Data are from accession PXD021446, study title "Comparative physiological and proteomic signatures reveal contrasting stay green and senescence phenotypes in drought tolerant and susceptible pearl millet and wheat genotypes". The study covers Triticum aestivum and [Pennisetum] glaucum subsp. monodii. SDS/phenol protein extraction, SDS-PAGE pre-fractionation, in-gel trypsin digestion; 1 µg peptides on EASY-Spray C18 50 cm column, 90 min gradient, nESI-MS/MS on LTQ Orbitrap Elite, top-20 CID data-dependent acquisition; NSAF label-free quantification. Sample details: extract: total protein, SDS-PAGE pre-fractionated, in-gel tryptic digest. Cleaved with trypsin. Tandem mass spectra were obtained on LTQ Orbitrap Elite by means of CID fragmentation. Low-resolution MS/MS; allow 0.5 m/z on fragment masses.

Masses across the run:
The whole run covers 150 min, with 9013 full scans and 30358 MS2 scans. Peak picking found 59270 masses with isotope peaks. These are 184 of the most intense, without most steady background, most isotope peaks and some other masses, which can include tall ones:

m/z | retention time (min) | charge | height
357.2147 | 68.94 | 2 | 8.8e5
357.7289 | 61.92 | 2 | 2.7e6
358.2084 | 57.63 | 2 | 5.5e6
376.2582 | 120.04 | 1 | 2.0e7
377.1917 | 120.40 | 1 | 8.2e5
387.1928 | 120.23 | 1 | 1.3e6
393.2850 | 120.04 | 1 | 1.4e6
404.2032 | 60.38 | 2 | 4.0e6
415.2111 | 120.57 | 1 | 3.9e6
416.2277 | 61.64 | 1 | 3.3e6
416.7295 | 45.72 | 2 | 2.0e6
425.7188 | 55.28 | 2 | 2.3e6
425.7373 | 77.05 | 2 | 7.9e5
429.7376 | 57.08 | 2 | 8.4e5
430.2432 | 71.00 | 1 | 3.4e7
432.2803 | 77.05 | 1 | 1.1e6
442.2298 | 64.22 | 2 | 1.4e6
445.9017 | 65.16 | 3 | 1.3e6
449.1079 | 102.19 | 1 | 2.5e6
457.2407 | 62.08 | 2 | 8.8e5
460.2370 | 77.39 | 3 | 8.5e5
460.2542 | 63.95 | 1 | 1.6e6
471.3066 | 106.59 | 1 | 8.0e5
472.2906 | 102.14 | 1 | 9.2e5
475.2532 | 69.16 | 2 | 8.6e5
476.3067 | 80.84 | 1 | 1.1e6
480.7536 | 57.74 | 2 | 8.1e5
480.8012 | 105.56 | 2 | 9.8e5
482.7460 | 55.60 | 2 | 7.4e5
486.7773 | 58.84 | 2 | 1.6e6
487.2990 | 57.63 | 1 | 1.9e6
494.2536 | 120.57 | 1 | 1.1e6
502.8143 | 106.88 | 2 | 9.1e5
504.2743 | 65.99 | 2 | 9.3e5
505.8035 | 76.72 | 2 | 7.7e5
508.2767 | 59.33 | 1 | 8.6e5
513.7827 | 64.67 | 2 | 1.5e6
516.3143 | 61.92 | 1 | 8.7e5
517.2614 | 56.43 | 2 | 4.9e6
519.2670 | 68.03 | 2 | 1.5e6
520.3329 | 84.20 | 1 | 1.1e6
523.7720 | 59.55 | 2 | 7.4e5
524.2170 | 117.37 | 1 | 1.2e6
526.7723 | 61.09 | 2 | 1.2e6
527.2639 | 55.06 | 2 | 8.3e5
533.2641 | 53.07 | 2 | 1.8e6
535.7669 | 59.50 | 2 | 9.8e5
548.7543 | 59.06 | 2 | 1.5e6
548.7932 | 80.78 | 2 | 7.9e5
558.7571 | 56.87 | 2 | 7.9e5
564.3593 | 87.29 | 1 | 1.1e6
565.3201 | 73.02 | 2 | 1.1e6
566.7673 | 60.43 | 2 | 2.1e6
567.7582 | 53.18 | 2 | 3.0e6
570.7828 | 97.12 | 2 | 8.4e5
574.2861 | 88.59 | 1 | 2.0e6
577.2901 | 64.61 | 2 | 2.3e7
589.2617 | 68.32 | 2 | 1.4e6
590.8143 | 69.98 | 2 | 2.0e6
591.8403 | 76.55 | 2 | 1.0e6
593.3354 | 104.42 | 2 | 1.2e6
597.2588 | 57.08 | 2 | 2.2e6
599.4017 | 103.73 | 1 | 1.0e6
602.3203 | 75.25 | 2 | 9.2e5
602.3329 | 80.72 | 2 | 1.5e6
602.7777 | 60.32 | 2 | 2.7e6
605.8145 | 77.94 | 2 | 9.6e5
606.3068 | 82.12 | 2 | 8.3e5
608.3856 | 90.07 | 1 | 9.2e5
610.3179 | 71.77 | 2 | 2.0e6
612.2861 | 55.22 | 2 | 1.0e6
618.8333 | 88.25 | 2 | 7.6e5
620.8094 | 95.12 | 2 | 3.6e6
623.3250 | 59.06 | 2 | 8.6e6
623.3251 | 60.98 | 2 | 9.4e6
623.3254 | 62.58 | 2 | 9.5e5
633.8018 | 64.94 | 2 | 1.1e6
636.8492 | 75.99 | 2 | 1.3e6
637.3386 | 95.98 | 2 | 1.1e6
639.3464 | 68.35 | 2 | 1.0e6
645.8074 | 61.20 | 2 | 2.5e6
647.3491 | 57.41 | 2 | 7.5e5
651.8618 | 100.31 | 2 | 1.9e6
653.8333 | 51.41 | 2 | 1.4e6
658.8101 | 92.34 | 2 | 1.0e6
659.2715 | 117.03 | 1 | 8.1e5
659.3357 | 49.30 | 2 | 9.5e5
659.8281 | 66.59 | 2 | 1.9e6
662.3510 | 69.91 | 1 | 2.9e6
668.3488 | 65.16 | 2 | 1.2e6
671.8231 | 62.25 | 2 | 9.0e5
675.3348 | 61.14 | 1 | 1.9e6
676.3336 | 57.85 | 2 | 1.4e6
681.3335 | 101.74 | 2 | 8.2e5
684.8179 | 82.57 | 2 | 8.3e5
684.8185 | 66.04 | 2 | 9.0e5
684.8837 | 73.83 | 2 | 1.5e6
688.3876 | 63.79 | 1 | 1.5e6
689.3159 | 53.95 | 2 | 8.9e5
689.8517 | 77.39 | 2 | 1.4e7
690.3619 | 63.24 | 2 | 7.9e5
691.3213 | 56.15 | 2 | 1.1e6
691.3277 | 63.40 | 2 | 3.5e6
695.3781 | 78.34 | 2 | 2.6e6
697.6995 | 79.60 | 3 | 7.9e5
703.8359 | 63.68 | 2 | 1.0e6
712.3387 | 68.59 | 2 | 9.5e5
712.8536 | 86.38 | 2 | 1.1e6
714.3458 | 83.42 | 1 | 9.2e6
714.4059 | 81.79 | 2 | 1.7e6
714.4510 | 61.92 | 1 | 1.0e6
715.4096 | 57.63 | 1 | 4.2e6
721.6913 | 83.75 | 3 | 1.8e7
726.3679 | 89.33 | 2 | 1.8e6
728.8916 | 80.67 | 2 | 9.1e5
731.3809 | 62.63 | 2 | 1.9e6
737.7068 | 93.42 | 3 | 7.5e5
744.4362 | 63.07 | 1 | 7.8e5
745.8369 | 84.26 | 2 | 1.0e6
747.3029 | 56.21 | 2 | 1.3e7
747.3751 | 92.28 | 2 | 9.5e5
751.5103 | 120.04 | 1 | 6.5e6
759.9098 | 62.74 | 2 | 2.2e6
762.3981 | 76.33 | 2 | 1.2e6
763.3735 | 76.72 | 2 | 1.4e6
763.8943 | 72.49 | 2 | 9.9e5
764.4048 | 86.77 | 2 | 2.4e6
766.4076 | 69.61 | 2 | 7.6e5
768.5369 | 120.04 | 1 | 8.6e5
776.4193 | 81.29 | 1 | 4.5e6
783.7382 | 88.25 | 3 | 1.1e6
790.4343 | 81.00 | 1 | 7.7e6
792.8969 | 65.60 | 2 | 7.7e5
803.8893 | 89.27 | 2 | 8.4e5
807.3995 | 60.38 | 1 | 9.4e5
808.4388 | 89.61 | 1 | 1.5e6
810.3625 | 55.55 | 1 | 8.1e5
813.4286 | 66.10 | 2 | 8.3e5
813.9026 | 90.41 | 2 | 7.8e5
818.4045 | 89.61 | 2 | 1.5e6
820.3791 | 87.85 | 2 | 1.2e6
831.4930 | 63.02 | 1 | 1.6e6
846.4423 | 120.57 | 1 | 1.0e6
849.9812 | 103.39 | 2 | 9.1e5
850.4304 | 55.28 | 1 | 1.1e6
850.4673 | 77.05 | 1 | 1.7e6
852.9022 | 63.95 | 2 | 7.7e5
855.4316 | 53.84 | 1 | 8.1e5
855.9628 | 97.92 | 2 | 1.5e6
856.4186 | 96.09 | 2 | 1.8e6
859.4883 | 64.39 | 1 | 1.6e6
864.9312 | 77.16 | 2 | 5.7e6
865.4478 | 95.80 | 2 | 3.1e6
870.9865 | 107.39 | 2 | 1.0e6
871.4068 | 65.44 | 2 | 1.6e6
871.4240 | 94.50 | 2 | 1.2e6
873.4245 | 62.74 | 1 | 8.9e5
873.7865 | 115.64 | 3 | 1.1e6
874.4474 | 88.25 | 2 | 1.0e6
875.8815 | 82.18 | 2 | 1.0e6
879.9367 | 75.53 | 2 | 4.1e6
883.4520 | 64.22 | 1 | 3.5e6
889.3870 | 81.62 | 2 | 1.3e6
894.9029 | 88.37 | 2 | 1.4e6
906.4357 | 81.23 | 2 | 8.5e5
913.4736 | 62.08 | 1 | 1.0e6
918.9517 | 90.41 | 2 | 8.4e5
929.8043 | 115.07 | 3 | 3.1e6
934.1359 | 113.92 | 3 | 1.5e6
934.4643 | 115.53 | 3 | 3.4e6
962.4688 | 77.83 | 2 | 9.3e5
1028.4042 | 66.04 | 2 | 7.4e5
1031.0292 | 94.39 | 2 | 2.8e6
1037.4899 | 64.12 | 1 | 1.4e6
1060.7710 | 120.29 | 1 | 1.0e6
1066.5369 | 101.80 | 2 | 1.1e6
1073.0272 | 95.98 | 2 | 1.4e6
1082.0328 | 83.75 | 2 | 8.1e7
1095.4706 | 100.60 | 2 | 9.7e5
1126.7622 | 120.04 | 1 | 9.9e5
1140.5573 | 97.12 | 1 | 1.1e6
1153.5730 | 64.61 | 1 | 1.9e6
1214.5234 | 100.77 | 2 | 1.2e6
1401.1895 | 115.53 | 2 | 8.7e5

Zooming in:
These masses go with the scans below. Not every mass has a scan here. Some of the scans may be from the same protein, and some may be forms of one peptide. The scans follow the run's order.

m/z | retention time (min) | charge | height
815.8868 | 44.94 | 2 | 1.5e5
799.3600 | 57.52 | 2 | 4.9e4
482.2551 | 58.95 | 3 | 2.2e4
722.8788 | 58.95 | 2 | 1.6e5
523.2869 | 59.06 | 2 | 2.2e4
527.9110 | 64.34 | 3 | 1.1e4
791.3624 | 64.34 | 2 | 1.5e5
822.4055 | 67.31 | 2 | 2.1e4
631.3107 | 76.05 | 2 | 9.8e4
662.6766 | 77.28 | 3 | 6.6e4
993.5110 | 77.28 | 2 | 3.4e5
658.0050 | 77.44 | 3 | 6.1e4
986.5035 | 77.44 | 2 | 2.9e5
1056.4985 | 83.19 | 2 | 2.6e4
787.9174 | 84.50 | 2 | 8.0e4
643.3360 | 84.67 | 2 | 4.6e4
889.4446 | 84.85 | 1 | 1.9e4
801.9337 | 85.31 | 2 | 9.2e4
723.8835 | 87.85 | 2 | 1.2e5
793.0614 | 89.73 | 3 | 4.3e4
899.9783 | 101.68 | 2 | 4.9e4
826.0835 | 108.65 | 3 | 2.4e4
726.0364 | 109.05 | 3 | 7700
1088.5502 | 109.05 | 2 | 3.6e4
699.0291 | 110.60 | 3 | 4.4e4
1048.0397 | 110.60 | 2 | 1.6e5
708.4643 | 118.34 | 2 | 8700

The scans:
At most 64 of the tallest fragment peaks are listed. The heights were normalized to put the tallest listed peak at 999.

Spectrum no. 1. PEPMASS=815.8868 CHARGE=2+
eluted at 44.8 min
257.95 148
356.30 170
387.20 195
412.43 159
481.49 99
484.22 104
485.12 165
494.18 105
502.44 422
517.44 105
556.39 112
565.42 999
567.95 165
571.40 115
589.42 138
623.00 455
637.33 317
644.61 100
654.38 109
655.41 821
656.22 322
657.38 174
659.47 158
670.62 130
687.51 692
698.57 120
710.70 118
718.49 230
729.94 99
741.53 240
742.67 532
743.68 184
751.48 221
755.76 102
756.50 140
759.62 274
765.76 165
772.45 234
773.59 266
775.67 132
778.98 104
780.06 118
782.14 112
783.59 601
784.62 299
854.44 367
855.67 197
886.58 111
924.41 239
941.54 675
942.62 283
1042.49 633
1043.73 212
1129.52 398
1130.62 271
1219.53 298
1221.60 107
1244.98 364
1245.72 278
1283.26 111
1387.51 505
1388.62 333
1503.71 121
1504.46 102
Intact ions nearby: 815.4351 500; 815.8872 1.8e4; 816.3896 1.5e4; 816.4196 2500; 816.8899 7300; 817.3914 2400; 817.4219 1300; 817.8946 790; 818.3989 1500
Best hit: [Acetyl]-SQEDSTSAQSRPAPK (almost certain)
From: Soluble inorganic pyrophosphatase (CAMPLR22A2D_LOCUS5764, A0A9R1F0U2, Triticum aestivum)
Annotated peaks:
* 257.95 = b2
* 387.20 = b3
* 412.43 = y4
* 484.22 = b4-H2O
* 485.12 = b4-NH3
* 502.44 = b4
* 565.42 = y11^2
* 571.40 = b5-H2O
* 589.42 = b5
* 623.00 = y12^2
* 655.41 = y6
* 656.22 = y6 13C
* 687.51 = y13^2
* 751.48 = y14^2
* 783.59 = y7
* 784.62 = y7 13C
* 854.44 = y8
* 924.41 = y9-NH3
* 941.54 = y9
* 942.62 = y9 13C
* 1042.49 = y10
* 1129.52 = y11
* 1130.62 = y11 13C
* 1219.53 = b11
* 1244.98 = y12
* 1387.51 = b13
* 1388.62 = b13 13C

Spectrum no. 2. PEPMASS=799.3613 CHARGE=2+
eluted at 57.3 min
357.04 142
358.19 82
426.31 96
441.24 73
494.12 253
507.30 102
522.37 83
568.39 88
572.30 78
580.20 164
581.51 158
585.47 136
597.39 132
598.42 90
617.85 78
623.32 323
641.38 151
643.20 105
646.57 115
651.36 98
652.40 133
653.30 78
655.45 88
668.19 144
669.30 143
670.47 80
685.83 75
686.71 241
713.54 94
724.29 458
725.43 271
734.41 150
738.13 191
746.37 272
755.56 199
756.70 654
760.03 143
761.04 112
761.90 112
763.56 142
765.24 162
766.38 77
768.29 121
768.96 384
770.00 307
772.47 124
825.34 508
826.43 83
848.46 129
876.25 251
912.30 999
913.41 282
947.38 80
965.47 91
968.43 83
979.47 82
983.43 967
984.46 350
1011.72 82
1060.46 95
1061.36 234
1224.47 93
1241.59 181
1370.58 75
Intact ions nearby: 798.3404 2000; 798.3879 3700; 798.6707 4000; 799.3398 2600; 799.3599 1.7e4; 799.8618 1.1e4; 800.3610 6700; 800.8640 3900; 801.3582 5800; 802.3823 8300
Best hit: NLESK[Carbamyl]ASTTEDM[Oxidation]GR (highly likely)
From: a variant or close relative of Uncharacterized protein (LOC123077432, A0A3B6GPC9, Triticum aestivum)
Annotated peaks:
* 357.04 = b3
* 426.31 = b4-H2O
* 494.12 = y4
* 597.39 = b5-H2O
* 623.32 = y5
* 685.83 = y12^2
* 724.29 = y6
* 725.43 = y6 13C
* 825.34 = y7
* 826.43 = y7 13C
* 912.30 = y8
* 913.41 = y8 13C
* 947.38 = a9
* 965.47 = y9-H2O
* 983.43 = y9
* 984.46 = y9 13C
* 1224.47 = y11-NH3
* 1241.59 = y11
* 1370.58 = y12

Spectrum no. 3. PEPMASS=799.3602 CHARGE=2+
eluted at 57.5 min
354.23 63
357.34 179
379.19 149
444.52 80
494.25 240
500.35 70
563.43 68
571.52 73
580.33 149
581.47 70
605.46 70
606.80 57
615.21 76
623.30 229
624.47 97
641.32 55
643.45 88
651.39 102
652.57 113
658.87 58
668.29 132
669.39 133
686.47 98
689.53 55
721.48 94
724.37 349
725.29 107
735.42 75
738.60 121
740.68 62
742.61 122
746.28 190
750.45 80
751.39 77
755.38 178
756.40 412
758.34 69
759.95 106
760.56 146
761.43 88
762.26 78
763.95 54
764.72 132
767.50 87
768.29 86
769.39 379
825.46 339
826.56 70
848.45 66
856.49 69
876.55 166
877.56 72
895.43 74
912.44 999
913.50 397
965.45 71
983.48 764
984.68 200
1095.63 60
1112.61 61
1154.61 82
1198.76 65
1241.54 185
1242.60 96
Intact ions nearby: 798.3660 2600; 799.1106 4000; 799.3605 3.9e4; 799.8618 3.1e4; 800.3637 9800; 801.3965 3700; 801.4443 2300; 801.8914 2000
Same precursor as scan 2 and at about the same time. Shared peaks include scan 2's b3, y4, y5, y6, y7, y8, y9 and y11.
Best hit: NLESK[Carbamyl]ASTTEDM[Oxidation]GR (highly likely)
From: a variant or close relative of Uncharacterized protein (LOC123077432, A0A3B6GPC9, Triticum aestivum)
Annotated peaks:
* 357.34 = b3
* 379.19 = y3
* 494.25 = y4
* 623.30 = y5
* 624.47 = y5 13C
* 669.39 = b6-NH3
* 686.47 = b6
* 724.37 = y6
* 725.29 = y6 13C
* 742.61 = y13^2
* 755.38 = b7-H2O
* 756.40 = b7-NH3
* 825.46 = y7
* 826.56 = y7 13C
* 856.49 = b8-H2O
* 895.43 = y8-NH3
* 912.44 = y8
* 913.50 = y8 13C
* 965.45 = y9-H2O
* 983.48 = y9
* 1154.61 = y10
* 1241.54 = y11
* 1242.60 = y11 13C

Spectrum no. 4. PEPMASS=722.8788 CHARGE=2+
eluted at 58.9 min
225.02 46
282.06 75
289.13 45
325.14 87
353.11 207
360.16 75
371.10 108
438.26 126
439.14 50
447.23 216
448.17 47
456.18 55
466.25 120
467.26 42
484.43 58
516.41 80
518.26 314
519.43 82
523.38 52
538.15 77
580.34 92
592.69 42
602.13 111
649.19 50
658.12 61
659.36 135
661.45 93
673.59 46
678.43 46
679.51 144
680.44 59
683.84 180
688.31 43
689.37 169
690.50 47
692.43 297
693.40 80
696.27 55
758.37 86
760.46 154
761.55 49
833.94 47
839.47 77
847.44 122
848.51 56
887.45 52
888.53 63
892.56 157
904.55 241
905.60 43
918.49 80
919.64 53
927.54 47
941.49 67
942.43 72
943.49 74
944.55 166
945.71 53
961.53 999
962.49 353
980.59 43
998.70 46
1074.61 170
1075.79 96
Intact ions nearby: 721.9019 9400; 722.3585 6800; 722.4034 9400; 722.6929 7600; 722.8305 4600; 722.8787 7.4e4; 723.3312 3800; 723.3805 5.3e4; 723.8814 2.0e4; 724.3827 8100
Best hit: EIGAIGGSAK[Carbamyl]ASANR (highly likely)
From: Uncharacterized protein (LOC123077432, A0A3B6GPC9, Triticum aestivum)
Annotated peaks:
* 282.06 = b3-H2O
* 289.13 = y2
* 353.11 = b4-H2O
* 360.16 = y3
* 371.10 = b4
* 447.23 = y4
* 448.17 = y4 13C
* 466.25 = b5-H2O
* 518.26 = y5
* 519.43 = y5 13C
* 523.38 = b6-H2O
* 580.34 = b7-H2O
* 602.13 = y13^2
* 689.37 = y6
* 690.50 = y6 13C
* 760.46 = y7
* 761.55 = y7 13C
* 847.44 = y8
* 848.51 = y8 13C
* 887.45 = y9-NH3
* 904.55 = y9
* 905.60 = y9 13C
* 927.54 = b10
* 943.49 = y10-H2O
* 944.55 = y10-NH3
* 945.71 = y10-NH3 13C
* 961.53 = y10
* 962.49 = y10 13C
* 980.59 = b11-H2O
* 1074.61 = y11
* 1075.79 = y11 13C

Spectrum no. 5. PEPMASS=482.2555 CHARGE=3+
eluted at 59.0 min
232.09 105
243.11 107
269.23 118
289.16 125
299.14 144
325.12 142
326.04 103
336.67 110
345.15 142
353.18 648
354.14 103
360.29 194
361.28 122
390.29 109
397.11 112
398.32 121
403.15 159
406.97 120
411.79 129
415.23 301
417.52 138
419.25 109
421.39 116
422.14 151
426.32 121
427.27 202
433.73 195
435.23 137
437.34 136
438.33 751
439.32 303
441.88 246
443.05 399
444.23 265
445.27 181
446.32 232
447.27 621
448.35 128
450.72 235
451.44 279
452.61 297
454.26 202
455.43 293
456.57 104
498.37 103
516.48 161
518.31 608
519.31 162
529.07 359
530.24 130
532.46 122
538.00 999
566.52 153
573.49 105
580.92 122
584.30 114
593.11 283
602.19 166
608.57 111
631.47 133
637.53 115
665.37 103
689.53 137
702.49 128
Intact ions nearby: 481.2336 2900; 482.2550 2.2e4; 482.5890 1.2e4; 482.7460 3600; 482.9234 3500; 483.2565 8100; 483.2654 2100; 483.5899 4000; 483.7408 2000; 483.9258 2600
The same neutral mass as scan 4, at another charge and at about the same time. The peaks in common include scan 4's y2, y3, y4, y5 and y6.
Best hit: EIGAIGGSAK[Carbamyl]ASANR (highly likely)
From: Uncharacterized protein (LOC123077432, A0A3B6GPC9, Triticum aestivum)
Annotated peaks:
* 243.11 = b2
* 289.16 = y2
* 353.18 = b4-H2O or y11-H2O^3
* 360.29 = y3
* 447.27 = y4
* 448.35 = y4 13C
* 518.31 = y5
* 519.31 = y5 13C
* 538.00 = y11^2
* 573.49 = y12^2
* 689.53 = y6

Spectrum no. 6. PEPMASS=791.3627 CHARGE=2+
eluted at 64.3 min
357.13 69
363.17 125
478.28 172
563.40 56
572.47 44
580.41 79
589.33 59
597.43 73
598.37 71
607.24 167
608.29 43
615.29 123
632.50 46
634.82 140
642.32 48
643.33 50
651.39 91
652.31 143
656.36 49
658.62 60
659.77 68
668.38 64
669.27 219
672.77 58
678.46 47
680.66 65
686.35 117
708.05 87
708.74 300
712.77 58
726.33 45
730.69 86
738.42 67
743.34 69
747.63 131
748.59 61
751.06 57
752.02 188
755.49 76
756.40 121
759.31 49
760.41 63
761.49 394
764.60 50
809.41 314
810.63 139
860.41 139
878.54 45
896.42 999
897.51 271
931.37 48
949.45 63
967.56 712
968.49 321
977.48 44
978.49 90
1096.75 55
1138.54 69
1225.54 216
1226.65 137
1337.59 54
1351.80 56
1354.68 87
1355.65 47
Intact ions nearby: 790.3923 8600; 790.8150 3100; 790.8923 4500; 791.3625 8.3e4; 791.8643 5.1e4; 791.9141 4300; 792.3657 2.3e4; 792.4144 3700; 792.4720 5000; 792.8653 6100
Relative to scan 3, the neutral mass is about 15.99 Da lighter. Recurring here: scan 3's b3 and b6. Shifted by that mass: scan 3's y3 to 363.17, y4 to 478.28, y5 to 607.24, y7 to 809.41, y8 to 896.42.
Best hit: NLESK[Carbamyl]ASTTEDMGR (highly likely)
From: a variant or close relative of Uncharacterized protein (LOC123077432, A0A3B6GPC9, Triticum aestivum)
Annotated peaks:
* 357.13 = b3
* 363.17 = y3
* 478.28 = y4
* 589.33 = y5-H2O
* 597.43 = b5-H2O
* 607.24 = y5
* 608.29 = y5 13C
* 615.29 = b5
* 668.38 = b6-H2O
* 669.27 = b6-NH3
* 686.35 = b6
* 755.49 = b7-H2O
* 756.40 = b7-NH3
* 809.41 = y7
* 878.54 = y8-H2O
* 896.42 = y8
* 897.51 = y8 13C
* 949.45 = y9-H2O
* 967.56 = y9
* 968.49 = y9 13C
* 1138.54 = y10
* 1225.54 = y11
* 1226.65 = y11 13C
* 1337.59 = y12-NH3
* 1354.68 = y12
* 1355.65 = y12 13C

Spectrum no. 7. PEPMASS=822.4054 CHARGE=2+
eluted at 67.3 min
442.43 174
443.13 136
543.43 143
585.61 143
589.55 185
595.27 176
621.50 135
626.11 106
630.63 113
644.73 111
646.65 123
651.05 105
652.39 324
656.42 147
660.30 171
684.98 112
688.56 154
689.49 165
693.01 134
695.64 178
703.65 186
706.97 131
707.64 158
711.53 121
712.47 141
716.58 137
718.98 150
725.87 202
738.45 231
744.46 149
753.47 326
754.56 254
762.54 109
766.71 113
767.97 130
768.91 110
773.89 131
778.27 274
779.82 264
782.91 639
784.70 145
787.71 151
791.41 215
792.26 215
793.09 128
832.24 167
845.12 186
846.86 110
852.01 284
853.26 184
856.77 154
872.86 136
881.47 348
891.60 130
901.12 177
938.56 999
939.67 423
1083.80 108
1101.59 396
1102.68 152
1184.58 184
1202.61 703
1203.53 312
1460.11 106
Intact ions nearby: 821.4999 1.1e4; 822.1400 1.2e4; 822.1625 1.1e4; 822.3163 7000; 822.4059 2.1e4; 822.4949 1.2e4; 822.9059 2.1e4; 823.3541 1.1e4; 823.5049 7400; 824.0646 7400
Best hit: unassigned

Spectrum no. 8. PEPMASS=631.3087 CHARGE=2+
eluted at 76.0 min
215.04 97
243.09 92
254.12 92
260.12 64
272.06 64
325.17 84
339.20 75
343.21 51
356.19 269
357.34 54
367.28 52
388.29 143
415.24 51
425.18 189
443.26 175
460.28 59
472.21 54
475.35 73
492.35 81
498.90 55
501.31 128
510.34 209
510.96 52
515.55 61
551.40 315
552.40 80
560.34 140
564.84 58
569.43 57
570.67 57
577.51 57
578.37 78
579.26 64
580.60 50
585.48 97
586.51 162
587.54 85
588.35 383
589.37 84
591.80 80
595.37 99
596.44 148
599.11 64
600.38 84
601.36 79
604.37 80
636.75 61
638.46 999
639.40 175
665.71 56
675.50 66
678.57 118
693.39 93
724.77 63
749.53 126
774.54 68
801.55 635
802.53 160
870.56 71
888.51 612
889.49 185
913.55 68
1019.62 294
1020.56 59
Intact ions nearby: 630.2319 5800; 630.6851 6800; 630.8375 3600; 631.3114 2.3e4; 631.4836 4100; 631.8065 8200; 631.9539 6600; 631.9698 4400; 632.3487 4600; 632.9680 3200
Best hit: ELMSYSYGALK (almost certain)
From: Uncharacterized protein (LOC123077432, A0A3B6GPC9, Triticum aestivum)
Annotated peaks:
* 243.09 = b2
* 356.19 = b3-H2O
* 357.34 = b3-H2O 13C
* 388.29 = y4
* 443.26 = b4-H2O
* 510.34 = y9^2
* 551.40 = y5
* 552.40 = y5 13C
* 638.46 = y6
* 639.40 = y6 13C
* 693.39 = b6-H2O
* 801.55 = y7
* 802.53 = y7 13C
* 870.56 = y8-H2O
* 888.51 = y8
* 889.49 = y8 13C
* 913.55 = b8-H2O
* 1019.62 = y9
* 1020.56 = y9 13C

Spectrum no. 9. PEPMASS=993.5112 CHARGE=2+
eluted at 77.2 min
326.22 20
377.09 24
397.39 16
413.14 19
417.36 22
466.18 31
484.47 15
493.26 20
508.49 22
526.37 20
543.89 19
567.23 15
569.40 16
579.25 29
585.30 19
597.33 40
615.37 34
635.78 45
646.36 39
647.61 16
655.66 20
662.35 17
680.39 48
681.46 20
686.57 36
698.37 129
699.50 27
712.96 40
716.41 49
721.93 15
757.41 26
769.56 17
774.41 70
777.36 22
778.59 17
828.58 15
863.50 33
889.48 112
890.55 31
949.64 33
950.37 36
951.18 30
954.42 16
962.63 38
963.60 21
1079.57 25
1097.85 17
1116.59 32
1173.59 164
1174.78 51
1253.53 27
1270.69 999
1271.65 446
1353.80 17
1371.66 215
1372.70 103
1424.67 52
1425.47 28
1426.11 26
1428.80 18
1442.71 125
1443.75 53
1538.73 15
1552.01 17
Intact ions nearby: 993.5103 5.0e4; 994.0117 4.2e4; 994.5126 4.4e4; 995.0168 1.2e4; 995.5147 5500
Best hit: ELTSLATPGQVDQTQLER (almost certain)
From: a variant or close relative of Uncharacterized protein (LOC123077432, A0A3B6GPC9, Triticum aestivum)
Annotated peaks:
* 326.22 = b3-H2O
* 417.36 = y3
* 526.37 = b5-H2O
* 597.33 = b6-H2O
* 615.37 = b6
* 635.78 = y11^2
* 646.36 = y5
* 686.57 = y12^2
* 698.37 = b7-H2O
* 699.50 = b7-H2O 13C
* 716.41 = b7
* 757.41 = y6-NH3
* 774.41 = y6
* 863.50 = y16-H2O^2
* 889.48 = y7
* 890.55 = y7 13C
* 1079.57 = b11-H2O
* 1116.59 = y9
* 1173.59 = y10
* 1174.78 = y10 13C
* 1253.53 = y11-NH3
* 1270.69 = y11
* 1271.65 = y11 13C
* 1371.66 = y12
* 1372.70 = y12 13C
* 1442.71 = y13
* 1443.75 = y13 13C

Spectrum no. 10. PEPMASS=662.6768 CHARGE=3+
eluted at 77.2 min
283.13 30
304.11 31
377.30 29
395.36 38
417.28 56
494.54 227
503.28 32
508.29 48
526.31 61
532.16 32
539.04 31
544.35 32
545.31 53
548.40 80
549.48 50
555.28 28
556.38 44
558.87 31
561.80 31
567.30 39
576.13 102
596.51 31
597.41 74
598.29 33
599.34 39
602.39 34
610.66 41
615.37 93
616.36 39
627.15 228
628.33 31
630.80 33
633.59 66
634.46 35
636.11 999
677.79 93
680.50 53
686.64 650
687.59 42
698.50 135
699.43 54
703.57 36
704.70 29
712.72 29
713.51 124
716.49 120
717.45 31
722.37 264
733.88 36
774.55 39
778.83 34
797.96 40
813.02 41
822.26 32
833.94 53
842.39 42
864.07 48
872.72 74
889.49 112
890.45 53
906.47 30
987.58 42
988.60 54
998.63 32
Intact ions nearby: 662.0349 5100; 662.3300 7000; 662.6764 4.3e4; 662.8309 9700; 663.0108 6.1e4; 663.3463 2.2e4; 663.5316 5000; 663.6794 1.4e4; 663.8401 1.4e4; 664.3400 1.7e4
The same neutral mass as scan 9, in a different charge state and at about the same time. The peaks in common include scan 9's b6, b7, y3, y7, y11^2 and y12^2.
Best hit: ELTSLATPGQVDQTQLER (almost certain)
From: a variant or close relative of Uncharacterized protein (LOC123077432, A0A3B6GPC9, Triticum aestivum)
Annotated peaks:
* 304.11 = y2
* 417.28 = y3
* 526.31 = b5-H2O
* 544.35 = b5
* 545.31 = y4
* 558.87 = y9^2
* 615.37 = b6
* 616.36 = b6 13C
* 636.11 = y11^2
* 677.79 = y12-NH3^2 or y12-H2O^2
* 686.64 = y12^2
* 698.50 = b7-H2O
* 699.43 = b7-H2O 13C
* 716.49 = b7
* 717.45 = b7 13C
* 889.49 = y7
* 890.45 = y7 13C
* 988.60 = y8
* 998.63 = b10

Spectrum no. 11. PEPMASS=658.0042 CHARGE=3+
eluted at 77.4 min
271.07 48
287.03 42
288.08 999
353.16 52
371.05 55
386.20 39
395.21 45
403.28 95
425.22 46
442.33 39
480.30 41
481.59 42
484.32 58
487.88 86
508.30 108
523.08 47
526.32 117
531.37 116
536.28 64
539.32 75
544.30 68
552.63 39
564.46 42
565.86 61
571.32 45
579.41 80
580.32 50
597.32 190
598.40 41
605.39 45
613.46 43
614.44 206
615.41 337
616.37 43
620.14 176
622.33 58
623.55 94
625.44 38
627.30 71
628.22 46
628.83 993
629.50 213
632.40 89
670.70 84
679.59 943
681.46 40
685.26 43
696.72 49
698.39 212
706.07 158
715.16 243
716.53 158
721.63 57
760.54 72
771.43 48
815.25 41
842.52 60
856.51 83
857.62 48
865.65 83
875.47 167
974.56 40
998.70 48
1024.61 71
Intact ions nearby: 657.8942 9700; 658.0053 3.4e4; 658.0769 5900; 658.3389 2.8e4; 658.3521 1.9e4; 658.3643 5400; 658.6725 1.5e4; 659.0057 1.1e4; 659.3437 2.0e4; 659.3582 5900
Best hit: ELTSLATPGQVDQTQLDR (almost certain)
From: a variant or close relative of Uncharacterized protein (LOC123077432, A0A3B6GPC9, Triticum aestivum)
Annotated peaks:
* 403.28 = y3
* 487.88 = y8^2
* 526.32 = b5-H2O
* 531.37 = y4
* 544.30 = b5
* 597.32 = b6-H2O
* 598.40 = b6-H2O 13C
* 614.44 = y5-H2O
* 615.41 = b6
* 616.37 = b6 13C
* 628.83 = y11^2
* 632.40 = y5
* 679.59 = y12^2
* 698.39 = b7-H2O
* 706.07 = y13-H2O^2
* 715.16 = y13^2
* 716.53 = b7
* 760.54 = y6
* 771.43 = y14^2
* 856.51 = y16-H2O^2
* 865.65 = y16^2
* 875.47 = y7
* 974.56 = y8
* 998.70 = b10

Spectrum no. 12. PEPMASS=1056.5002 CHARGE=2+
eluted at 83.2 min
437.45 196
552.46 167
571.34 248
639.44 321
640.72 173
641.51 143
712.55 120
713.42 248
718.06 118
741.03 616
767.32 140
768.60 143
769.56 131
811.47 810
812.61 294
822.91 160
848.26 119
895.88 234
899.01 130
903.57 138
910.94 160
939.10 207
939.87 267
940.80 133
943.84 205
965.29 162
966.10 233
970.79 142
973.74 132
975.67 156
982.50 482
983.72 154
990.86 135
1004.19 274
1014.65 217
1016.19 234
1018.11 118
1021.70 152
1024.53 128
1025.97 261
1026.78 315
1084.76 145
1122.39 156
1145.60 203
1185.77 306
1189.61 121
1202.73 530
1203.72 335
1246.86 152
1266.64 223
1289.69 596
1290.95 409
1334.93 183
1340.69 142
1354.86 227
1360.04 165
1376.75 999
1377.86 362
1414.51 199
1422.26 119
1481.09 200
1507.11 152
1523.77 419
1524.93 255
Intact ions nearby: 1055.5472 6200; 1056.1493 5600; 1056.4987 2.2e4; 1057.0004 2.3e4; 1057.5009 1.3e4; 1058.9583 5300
Best hit: not identified

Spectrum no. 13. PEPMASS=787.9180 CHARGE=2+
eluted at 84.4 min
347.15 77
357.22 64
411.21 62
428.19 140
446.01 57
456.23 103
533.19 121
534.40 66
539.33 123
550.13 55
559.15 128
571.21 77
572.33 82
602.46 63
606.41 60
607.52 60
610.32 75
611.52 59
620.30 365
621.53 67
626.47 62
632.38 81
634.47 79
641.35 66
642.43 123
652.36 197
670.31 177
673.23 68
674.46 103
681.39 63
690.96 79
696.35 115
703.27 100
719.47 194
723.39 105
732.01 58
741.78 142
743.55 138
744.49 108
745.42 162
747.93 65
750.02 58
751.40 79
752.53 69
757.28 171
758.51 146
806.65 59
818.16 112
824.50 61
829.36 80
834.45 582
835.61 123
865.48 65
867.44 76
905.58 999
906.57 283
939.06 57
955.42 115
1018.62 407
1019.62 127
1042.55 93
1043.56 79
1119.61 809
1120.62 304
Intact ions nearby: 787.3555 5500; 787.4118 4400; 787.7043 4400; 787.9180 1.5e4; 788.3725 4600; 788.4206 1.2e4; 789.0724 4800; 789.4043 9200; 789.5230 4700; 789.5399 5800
Best hit: AVDGITLADVSSVAEK (almost certain)
From: a variant or close relative of Uncharacterized protein (LOC123077432, A0A3B6GPC9, Triticum aestivum)
Annotated peaks:
* 347.15 = y3
* 428.19 = a5 or y4-H2O
* 456.23 = b5
* 533.19 = y5
* 539.33 = b6-H2O
* 602.46 = y6-H2O
* 620.30 = y6
* 642.43 = a7
* 652.36 = b7-H2O
* 670.31 = b7
* 719.47 = y7
* 723.39 = b8-H2O
* 834.45 = y8
* 835.61 = y8 13C
* 905.58 = y9
* 906.57 = y9 13C
* 955.42 = b10
* 1018.62 = y10
* 1019.62 = y10 13C
* 1042.55 = b11
* 1119.61 = y11
* 1120.62 = y11 13C

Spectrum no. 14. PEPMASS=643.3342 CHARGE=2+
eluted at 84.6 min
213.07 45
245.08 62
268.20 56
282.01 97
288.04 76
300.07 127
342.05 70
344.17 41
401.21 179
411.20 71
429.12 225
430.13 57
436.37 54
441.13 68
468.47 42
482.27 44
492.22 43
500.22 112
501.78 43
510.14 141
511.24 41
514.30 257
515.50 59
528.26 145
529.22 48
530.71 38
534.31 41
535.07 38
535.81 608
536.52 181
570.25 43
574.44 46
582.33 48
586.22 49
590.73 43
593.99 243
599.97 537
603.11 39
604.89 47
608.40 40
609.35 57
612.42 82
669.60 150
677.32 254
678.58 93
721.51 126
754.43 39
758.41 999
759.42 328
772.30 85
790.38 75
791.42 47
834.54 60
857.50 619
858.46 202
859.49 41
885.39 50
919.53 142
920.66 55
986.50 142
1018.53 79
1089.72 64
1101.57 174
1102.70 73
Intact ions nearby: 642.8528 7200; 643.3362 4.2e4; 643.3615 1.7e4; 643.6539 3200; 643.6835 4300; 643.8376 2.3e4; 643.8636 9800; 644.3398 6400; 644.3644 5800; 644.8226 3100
Best hit: SPDEVEDIILR (almost certain)
From: RING-type E3 ubiquitin transferase (A0A3B6RQT0, Triticum aestivum)
Annotated peaks:
* 282.01 = b3-H2O
* 288.04 = y2
* 300.07 = b3
* 401.21 = y3
* 411.20 = b4-H2O
* 429.12 = b4
* 430.13 = b4 13C
* 500.22 = a5
* 510.14 = b5-H2O
* 511.24 = b5-H2O 13C
* 514.30 = y4
* 528.26 = b5
* 529.22 = b5 13C
* 599.97 = y10^2
* 612.42 = y5-NH3
* 758.41 = y6
* 759.42 = y6 13C
* 772.30 = b7
* 857.50 = y7
* 858.46 = y7 13C
* 885.39 = b8
* 986.50 = y8
* 1101.57 = y9
* 1102.70 = y9 13C

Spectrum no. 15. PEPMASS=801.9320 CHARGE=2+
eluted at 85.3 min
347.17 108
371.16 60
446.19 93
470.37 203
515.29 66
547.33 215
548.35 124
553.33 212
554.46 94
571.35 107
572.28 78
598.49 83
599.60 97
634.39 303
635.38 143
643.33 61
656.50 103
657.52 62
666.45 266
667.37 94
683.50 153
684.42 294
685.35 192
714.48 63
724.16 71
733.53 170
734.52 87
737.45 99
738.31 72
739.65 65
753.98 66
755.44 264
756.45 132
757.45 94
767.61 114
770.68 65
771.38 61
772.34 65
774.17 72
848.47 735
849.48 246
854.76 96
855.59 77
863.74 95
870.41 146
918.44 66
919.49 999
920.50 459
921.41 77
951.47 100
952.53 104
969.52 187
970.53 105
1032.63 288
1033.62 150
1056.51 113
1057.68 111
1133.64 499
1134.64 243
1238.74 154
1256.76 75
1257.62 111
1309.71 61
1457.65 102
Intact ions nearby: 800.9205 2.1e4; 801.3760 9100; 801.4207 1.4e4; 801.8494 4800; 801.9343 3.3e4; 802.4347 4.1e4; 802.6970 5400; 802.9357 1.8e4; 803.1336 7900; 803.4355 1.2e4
Best hit: AVDAITLADVSTVAEK (almost certain)
From: a variant or close relative of Uncharacterized protein (LOC123077432, A0A3B6GPC9, Triticum aestivum)
Annotated peaks:
* 347.17 = y3
* 446.19 = y4
* 470.37 = b5
* 547.33 = y5
* 553.33 = b6-H2O
* 554.46 = b6-H2O 13C
* 571.35 = b6
* 634.39 = y6
* 635.38 = y6 13C
* 656.50 = a7
* 666.45 = b7-H2O
* 667.37 = b7-H2O 13C
* 684.42 = b7
* 733.53 = y7
* 734.52 = y7 13C
* 737.45 = b8-H2O
* 755.44 = b8
* 756.45 = b8 13C
* 848.47 = y8
* 849.48 = y8 13C
* 870.41 = b9
* 919.49 = y9
* 920.50 = y9 13C
* 951.47 = b10-H2O
* 969.52 = b10
* 970.53 = b10 13C
* 1032.63 = y10
* 1033.62 = y10 13C
* 1056.51 = b11
* 1133.64 = y11
* 1134.64 = y11 13C
* 1238.74 = b13-H2O
* 1256.76 = b13
* 1309.71 = b14-H2O

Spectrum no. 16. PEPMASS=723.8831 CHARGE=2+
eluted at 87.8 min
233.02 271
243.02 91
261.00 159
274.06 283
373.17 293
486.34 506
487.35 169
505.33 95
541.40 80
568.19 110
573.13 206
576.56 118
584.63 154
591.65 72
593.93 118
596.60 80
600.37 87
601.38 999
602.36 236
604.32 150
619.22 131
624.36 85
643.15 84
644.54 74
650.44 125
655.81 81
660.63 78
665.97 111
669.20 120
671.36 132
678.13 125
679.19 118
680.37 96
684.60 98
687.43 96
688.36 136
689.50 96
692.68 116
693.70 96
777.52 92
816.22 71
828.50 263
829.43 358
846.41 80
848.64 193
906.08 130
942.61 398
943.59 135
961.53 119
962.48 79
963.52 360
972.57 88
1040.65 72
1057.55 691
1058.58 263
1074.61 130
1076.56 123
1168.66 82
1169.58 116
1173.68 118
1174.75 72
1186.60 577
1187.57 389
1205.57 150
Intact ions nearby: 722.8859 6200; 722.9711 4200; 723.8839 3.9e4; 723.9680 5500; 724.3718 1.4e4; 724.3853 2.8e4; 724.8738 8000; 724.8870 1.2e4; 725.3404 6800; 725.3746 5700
Best hit: FLEDNNLDLVVR (almost certain)
From: Serine/threonine-protein phosphatase 5 (CFC21_046516, A0A9R1FW75, Triticum aestivum)
Annotated peaks:
* 274.06 = y2
* 373.17 = y3
* 486.34 = y4
* 487.35 = y4 13C
* 505.33 = b4
* 593.93 = y10^2
* 601.38 = y5
* 602.36 = y5 13C
* 619.22 = b5
* 650.44 = y11^2
* 828.50 = y7
* 846.41 = b7
* 942.61 = y8
* 943.59 = y8 13C
* 961.53 = b8
* 962.48 = b8 13C
* 1040.65 = y9-NH3
* 1057.55 = y9
* 1058.58 = y9 13C
* 1074.61 = b9
* 1169.58 = y10-NH3
* 1173.68 = b10
* 1174.75 = b10 13C
* 1186.60 = y10
* 1187.57 = y10 13C

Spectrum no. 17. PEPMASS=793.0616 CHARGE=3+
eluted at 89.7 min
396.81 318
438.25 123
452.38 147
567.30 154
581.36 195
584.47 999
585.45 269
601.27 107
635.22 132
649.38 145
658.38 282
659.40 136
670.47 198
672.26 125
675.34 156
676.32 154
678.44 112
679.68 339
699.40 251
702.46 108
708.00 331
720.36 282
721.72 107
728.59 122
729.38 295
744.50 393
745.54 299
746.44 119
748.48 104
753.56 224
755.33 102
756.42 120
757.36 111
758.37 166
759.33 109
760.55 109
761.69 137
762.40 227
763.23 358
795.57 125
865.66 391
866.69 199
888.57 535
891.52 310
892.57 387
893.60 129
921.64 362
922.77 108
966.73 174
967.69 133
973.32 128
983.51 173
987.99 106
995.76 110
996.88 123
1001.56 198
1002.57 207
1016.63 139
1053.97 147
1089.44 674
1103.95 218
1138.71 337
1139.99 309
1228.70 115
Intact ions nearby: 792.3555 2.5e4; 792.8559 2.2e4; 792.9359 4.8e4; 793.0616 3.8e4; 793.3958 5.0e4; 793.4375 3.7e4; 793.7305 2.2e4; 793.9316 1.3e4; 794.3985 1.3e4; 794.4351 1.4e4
Best hit: SIADSLDYHIIEVEPQYTGAR (more likely than not)
From: Serine/threonine-protein phosphatase 5 (CFC21_046516, A0A9R1FW75, Triticum aestivum), if the peptide is right
Annotated peaks:
* 396.81 = y7^2
* 567.30 = y5
* 678.44 = y6-NH3
* 679.68 = b12^2
* 702.46 = b7
* 865.66 = b8
* 866.69 = b8 13C
* 921.64 = y8
* 922.77 = y8 13C
* 1002.57 = b9
* 1053.97 = y18^2
* 1089.44 = y19^2
* 1228.70 = b11

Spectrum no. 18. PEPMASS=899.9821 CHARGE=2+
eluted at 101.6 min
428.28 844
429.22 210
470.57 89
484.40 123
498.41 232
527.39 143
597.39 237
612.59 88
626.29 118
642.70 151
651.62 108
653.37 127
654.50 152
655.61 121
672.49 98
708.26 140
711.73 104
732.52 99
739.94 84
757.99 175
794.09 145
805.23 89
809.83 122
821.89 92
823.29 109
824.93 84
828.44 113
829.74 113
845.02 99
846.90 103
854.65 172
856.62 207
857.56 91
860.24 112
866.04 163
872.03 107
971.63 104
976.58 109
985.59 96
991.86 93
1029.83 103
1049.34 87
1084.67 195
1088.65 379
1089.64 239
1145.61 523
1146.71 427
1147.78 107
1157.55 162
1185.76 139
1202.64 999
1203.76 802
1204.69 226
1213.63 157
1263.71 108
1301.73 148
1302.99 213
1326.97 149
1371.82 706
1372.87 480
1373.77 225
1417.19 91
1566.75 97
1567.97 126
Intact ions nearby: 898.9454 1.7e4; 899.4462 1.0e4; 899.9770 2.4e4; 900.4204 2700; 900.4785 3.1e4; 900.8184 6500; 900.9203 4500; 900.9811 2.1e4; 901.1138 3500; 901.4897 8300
Best hit: DAVVLVGGPYWDVPVGR (almost certain)
From: Peroxidase (CFC21_108542, A0A9R1MJC7, Triticum aestivum)
Annotated peaks:
* 428.28 = y4
* 429.22 = y4 13C
* 498.41 = b5
* 527.39 = y5
* 597.39 = b6
* 651.62 = y12^2
* 654.50 = b7
* 828.44 = y7
* 971.63 = b10
* 1088.65 = y9
* 1089.64 = y9 13C
* 1145.61 = y10
* 1146.71 = y10 13C
* 1157.55 = b11
* 1202.64 = y11
* 1203.76 = y11 13C
* 1301.73 = y12
* 1371.82 = b13
* 1372.87 = b13 13C
* 1567.97 = b15

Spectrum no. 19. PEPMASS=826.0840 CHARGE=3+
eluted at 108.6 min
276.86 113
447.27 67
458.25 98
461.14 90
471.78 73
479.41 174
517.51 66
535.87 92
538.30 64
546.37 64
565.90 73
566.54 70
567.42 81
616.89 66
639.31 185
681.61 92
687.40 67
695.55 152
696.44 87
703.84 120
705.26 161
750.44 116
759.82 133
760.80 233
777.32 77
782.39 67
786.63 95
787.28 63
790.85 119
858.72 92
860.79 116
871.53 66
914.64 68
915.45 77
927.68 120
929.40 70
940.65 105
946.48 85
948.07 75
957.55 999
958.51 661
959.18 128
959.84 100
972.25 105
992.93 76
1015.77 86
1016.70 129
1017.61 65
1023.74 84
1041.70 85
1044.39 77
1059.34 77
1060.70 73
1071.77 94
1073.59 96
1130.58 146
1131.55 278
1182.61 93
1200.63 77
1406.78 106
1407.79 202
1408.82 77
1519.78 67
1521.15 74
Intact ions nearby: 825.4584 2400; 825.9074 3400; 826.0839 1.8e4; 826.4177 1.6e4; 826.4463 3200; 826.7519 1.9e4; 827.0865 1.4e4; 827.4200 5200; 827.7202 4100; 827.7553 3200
Best hit: unknown

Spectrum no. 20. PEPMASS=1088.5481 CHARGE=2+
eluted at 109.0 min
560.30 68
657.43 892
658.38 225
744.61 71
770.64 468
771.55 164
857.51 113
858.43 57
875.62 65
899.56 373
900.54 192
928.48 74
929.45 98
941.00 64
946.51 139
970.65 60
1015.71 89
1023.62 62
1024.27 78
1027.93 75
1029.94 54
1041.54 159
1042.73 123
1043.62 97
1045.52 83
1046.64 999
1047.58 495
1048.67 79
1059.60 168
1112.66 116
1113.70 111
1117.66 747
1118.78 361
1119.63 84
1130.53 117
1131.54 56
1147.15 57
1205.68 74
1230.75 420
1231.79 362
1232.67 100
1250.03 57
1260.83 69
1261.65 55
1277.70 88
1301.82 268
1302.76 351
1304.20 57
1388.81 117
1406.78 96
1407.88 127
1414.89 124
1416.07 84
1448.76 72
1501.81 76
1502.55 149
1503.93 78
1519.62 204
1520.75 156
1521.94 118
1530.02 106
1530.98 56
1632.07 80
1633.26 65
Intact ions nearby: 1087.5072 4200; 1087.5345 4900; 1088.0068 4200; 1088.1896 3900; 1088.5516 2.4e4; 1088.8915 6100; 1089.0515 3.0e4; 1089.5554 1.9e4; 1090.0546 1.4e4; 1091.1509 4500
Best hit: AADSSNTDLALAFELPGGWLK (almost certain)
From: Uncharacterized protein (LOC123077432, A0A3B6GPC9, Triticum aestivum)
Annotated peaks:
* 560.30 = y5
* 657.43 = y6
* 658.38 = y6 13C
* 770.64 = y7
* 771.55 = y7 13C
* 857.51 = b9-H2O
* 875.62 = b9
* 899.56 = y8
* 900.54 = y8 13C
* 928.48 = b10-H2O
* 929.45 = b10-NH3
* 946.51 = b10
* 1041.54 = b11-H2O
* 1042.73 = b11-H2O 13C
* 1046.64 = y9
* 1047.58 = y9 13C
* 1059.60 = b11
* 1112.66 = b12-H2O
* 1117.66 = y10
* 1118.78 = y10 13C
* 1130.53 = b12
* 1131.54 = b12 13C
* 1230.75 = y11
* 1231.79 = y11 13C
* 1277.70 = b13
* 1301.82 = y12
* 1406.78 = b14
* 1414.89 = y13
* 1416.07 = y13 13C
* 1501.81 = b15-H2O
* 1530.02 = y14
* 1530.98 = y14 13C

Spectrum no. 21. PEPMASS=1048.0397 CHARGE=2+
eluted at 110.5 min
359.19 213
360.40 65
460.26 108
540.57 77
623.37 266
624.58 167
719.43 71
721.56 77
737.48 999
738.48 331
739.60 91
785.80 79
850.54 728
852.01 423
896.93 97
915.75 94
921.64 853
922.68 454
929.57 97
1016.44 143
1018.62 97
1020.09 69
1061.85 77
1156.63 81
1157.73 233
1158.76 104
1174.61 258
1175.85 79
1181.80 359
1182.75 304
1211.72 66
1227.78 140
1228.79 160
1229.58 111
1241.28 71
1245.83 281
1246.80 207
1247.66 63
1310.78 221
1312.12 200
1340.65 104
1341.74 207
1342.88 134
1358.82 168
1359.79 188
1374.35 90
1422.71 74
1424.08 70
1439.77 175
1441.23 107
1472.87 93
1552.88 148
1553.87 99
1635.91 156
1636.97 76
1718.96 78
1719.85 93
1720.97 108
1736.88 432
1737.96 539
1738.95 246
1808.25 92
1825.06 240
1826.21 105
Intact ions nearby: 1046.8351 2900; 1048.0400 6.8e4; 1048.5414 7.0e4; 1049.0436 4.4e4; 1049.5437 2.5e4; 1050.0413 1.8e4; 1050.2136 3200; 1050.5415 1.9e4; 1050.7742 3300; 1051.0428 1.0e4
Best hit: LNTDVLEEFLALNYTSPR (almost certain)
From: Uncharacterized protein (LOC123077432, A0A3B6GPC9, Triticum aestivum)
Annotated peaks:
* 359.19 = y3
* 460.26 = y4
* 623.37 = y5
* 719.43 = y6-H2O
* 737.48 = y6
* 738.48 = y6 13C
* 850.54 = y7
* 921.64 = y8
* 922.68 = y8 13C
* 1061.85 = b9
* 1156.63 = b10-H2O
* 1157.73 = b10-NH3
* 1158.76 = b10-NH3 13C
* 1174.61 = b10
* 1181.80 = y10
* 1182.75 = y10 13C
* 1227.78 = b11-H2O
* 1228.79 = b11-NH3
* 1245.83 = b11
* 1246.80 = b11 13C
* 1310.78 = y11
* 1341.74 = b12-NH3
* 1342.88 = b12-NH3 13C
* 1358.82 = b12
* 1422.71 = y12-NH3
* 1439.77 = y12
* 1472.87 = b13
* 1552.88 = y13
* 1553.87 = y13 13C
* 1635.91 = b14
* 1636.97 = b14 13C
* 1718.96 = b15-H2O
* 1719.85 = b15-NH3
* 1720.97 = b15-NH3 13C
* 1736.88 = b15
* 1737.96 = b15 13C

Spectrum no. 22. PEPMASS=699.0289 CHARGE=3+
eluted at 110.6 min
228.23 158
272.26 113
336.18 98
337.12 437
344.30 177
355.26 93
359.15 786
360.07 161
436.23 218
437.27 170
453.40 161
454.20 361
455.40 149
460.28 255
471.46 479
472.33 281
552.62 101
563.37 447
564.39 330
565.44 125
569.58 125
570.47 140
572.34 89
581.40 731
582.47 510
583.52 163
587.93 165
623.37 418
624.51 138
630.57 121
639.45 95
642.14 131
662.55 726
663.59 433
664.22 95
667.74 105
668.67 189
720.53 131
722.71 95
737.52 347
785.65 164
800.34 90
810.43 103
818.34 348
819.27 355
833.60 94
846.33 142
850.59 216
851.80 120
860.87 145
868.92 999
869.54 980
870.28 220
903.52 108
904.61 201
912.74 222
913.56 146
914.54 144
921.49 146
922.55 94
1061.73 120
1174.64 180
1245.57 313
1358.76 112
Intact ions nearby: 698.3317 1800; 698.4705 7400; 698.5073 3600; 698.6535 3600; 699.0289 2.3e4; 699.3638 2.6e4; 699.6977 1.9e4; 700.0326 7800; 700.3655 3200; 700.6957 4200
The same neutral mass as scan 21, at another charge and at about the same time. Recurring here: that scan's b11, b12, y3, y4, y5, y6, y7 and y8.
Best hit: LNTDVLEEFLALNYTSPR (almost certain)
From: Uncharacterized protein (LOC123077432, A0A3B6GPC9, Triticum aestivum)
Annotated peaks:
* 228.23 = b2
* 272.26 = y2
* 359.15 = y3
* 360.07 = y3 13C
* 460.28 = y4
* 587.93 = b10^2
* 623.37 = y5
* 624.51 = y5 13C
* 639.45 = b6-NH3
* 720.53 = y12^2
* 737.52 = y6
* 818.34 = b14^2
* 850.59 = y7
* 868.92 = b15^2
* 903.52 = y8-H2O or b16-H2O^2
* 912.74 = b16^2
* 921.49 = y8
* 922.55 = y8 13C
* 1061.73 = b9
* 1174.64 = b10
* 1245.57 = b11
* 1358.76 = b12

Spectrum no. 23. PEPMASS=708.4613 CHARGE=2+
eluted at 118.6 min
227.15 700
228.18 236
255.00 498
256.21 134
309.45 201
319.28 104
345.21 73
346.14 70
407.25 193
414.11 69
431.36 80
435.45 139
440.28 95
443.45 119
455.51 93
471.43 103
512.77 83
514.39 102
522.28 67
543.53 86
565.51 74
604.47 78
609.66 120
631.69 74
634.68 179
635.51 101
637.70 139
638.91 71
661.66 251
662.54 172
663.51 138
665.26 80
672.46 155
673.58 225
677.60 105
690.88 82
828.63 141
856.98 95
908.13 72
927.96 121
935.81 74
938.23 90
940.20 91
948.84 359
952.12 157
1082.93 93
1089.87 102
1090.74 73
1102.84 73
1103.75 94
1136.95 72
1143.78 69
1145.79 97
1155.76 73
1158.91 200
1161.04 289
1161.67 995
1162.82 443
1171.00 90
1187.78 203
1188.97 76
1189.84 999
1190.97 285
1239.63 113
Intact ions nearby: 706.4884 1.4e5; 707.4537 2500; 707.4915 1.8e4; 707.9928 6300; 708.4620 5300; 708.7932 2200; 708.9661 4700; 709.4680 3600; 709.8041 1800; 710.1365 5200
Best hit: unidentified

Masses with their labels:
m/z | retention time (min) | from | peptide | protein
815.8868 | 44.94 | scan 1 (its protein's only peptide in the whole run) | [Acetyl]-SQEDSTSAQSRPAPK | Soluble inorganic pyrophosphatase (A0A9R1F0U2) (rests on one peptide)
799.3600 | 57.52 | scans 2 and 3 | NLESK[Carbamyl]ASTTEDM[Oxidation]GR | a variant or close relative of Uncharacterized protein (A0A3B6GPC9)
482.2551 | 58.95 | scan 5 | EIGAIGGSAK[Carbamyl]ASANR | Uncharacterized protein (A0A3B6GPC9)
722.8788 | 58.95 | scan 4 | EIGAIGGSAK[Carbamyl]ASANR | Uncharacterized protein (A0A3B6GPC9)
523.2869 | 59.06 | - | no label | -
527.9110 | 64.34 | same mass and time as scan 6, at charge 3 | NLESK[Carbamyl]ASTTEDMGR | a variant or close relative of Uncharacterized protein (A0A3B6GPC9)
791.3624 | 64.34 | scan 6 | NLESK[Carbamyl]ASTTEDMGR | a variant or close relative of Uncharacterized protein (A0A3B6GPC9)
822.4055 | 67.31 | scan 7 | no label | -
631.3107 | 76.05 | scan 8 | ELMSYSYGALK | Uncharacterized protein (A0A3B6GPC9)
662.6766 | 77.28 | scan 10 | ELTSLATPGQVDQTQLER | a variant or close relative of Uncharacterized protein (A0A3B6GPC9)
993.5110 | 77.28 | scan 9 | ELTSLATPGQVDQTQLER | a variant or close relative of Uncharacterized protein (A0A3B6GPC9)
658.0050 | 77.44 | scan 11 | ELTSLATPGQVDQTQLDR | a variant or close relative of Uncharacterized protein (A0A3B6GPC9)
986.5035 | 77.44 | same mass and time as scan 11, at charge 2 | ELTSLATPGQVDQTQLDR | a variant or close relative of Uncharacterized protein (A0A3B6GPC9)
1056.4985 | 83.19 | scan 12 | no label | -
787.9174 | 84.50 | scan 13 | AVDGITLADVSSVAEK | a variant or close relative of Uncharacterized protein (A0A3B6GPC9)
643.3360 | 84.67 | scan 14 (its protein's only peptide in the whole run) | SPDEVEDIILR | RING-type E3 ubiquitin transferase (A0A3B6RQT0) (rests on one peptide)
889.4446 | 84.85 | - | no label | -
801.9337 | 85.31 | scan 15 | AVDAITLADVSTVAEK | a variant or close relative of Uncharacterized protein (A0A3B6GPC9)
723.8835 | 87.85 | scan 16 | FLEDNNLDLVVR | Serine/threonine-protein phosphatase 5 (A0A9R1FW75)
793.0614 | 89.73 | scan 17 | SIADSLDYHIIEVEPQYTGAR (uncertain) | Serine/threonine-protein phosphatase 5 (A0A9R1FW75), if the peptide is right
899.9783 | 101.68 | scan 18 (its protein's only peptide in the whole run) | DAVVLVGGPYWDVPVGR | Peroxidase (A0A9R1MJC7) (rests on one peptide)
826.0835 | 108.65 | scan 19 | no label | -
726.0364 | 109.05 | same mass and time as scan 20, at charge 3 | AADSSNTDLALAFELPGGWLK | Uncharacterized protein (A0A3B6GPC9)
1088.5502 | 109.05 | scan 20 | AADSSNTDLALAFELPGGWLK | Uncharacterized protein (A0A3B6GPC9)
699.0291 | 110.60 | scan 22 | LNTDVLEEFLALNYTSPR | Uncharacterized protein (A0A3B6GPC9)
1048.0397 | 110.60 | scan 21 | LNTDVLEEFLALNYTSPR | Uncharacterized protein (A0A3B6GPC9)
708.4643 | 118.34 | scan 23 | no label | -

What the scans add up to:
- Scans 2, 3, 4, 5, 6, 8, 9, 10, 11, 13, 15, 20, 21 and 22: 9 peptides of Uncharacterized protein (LOC123077432, A0A3B6GPC9, Triticum aestivum) or of its close relatives.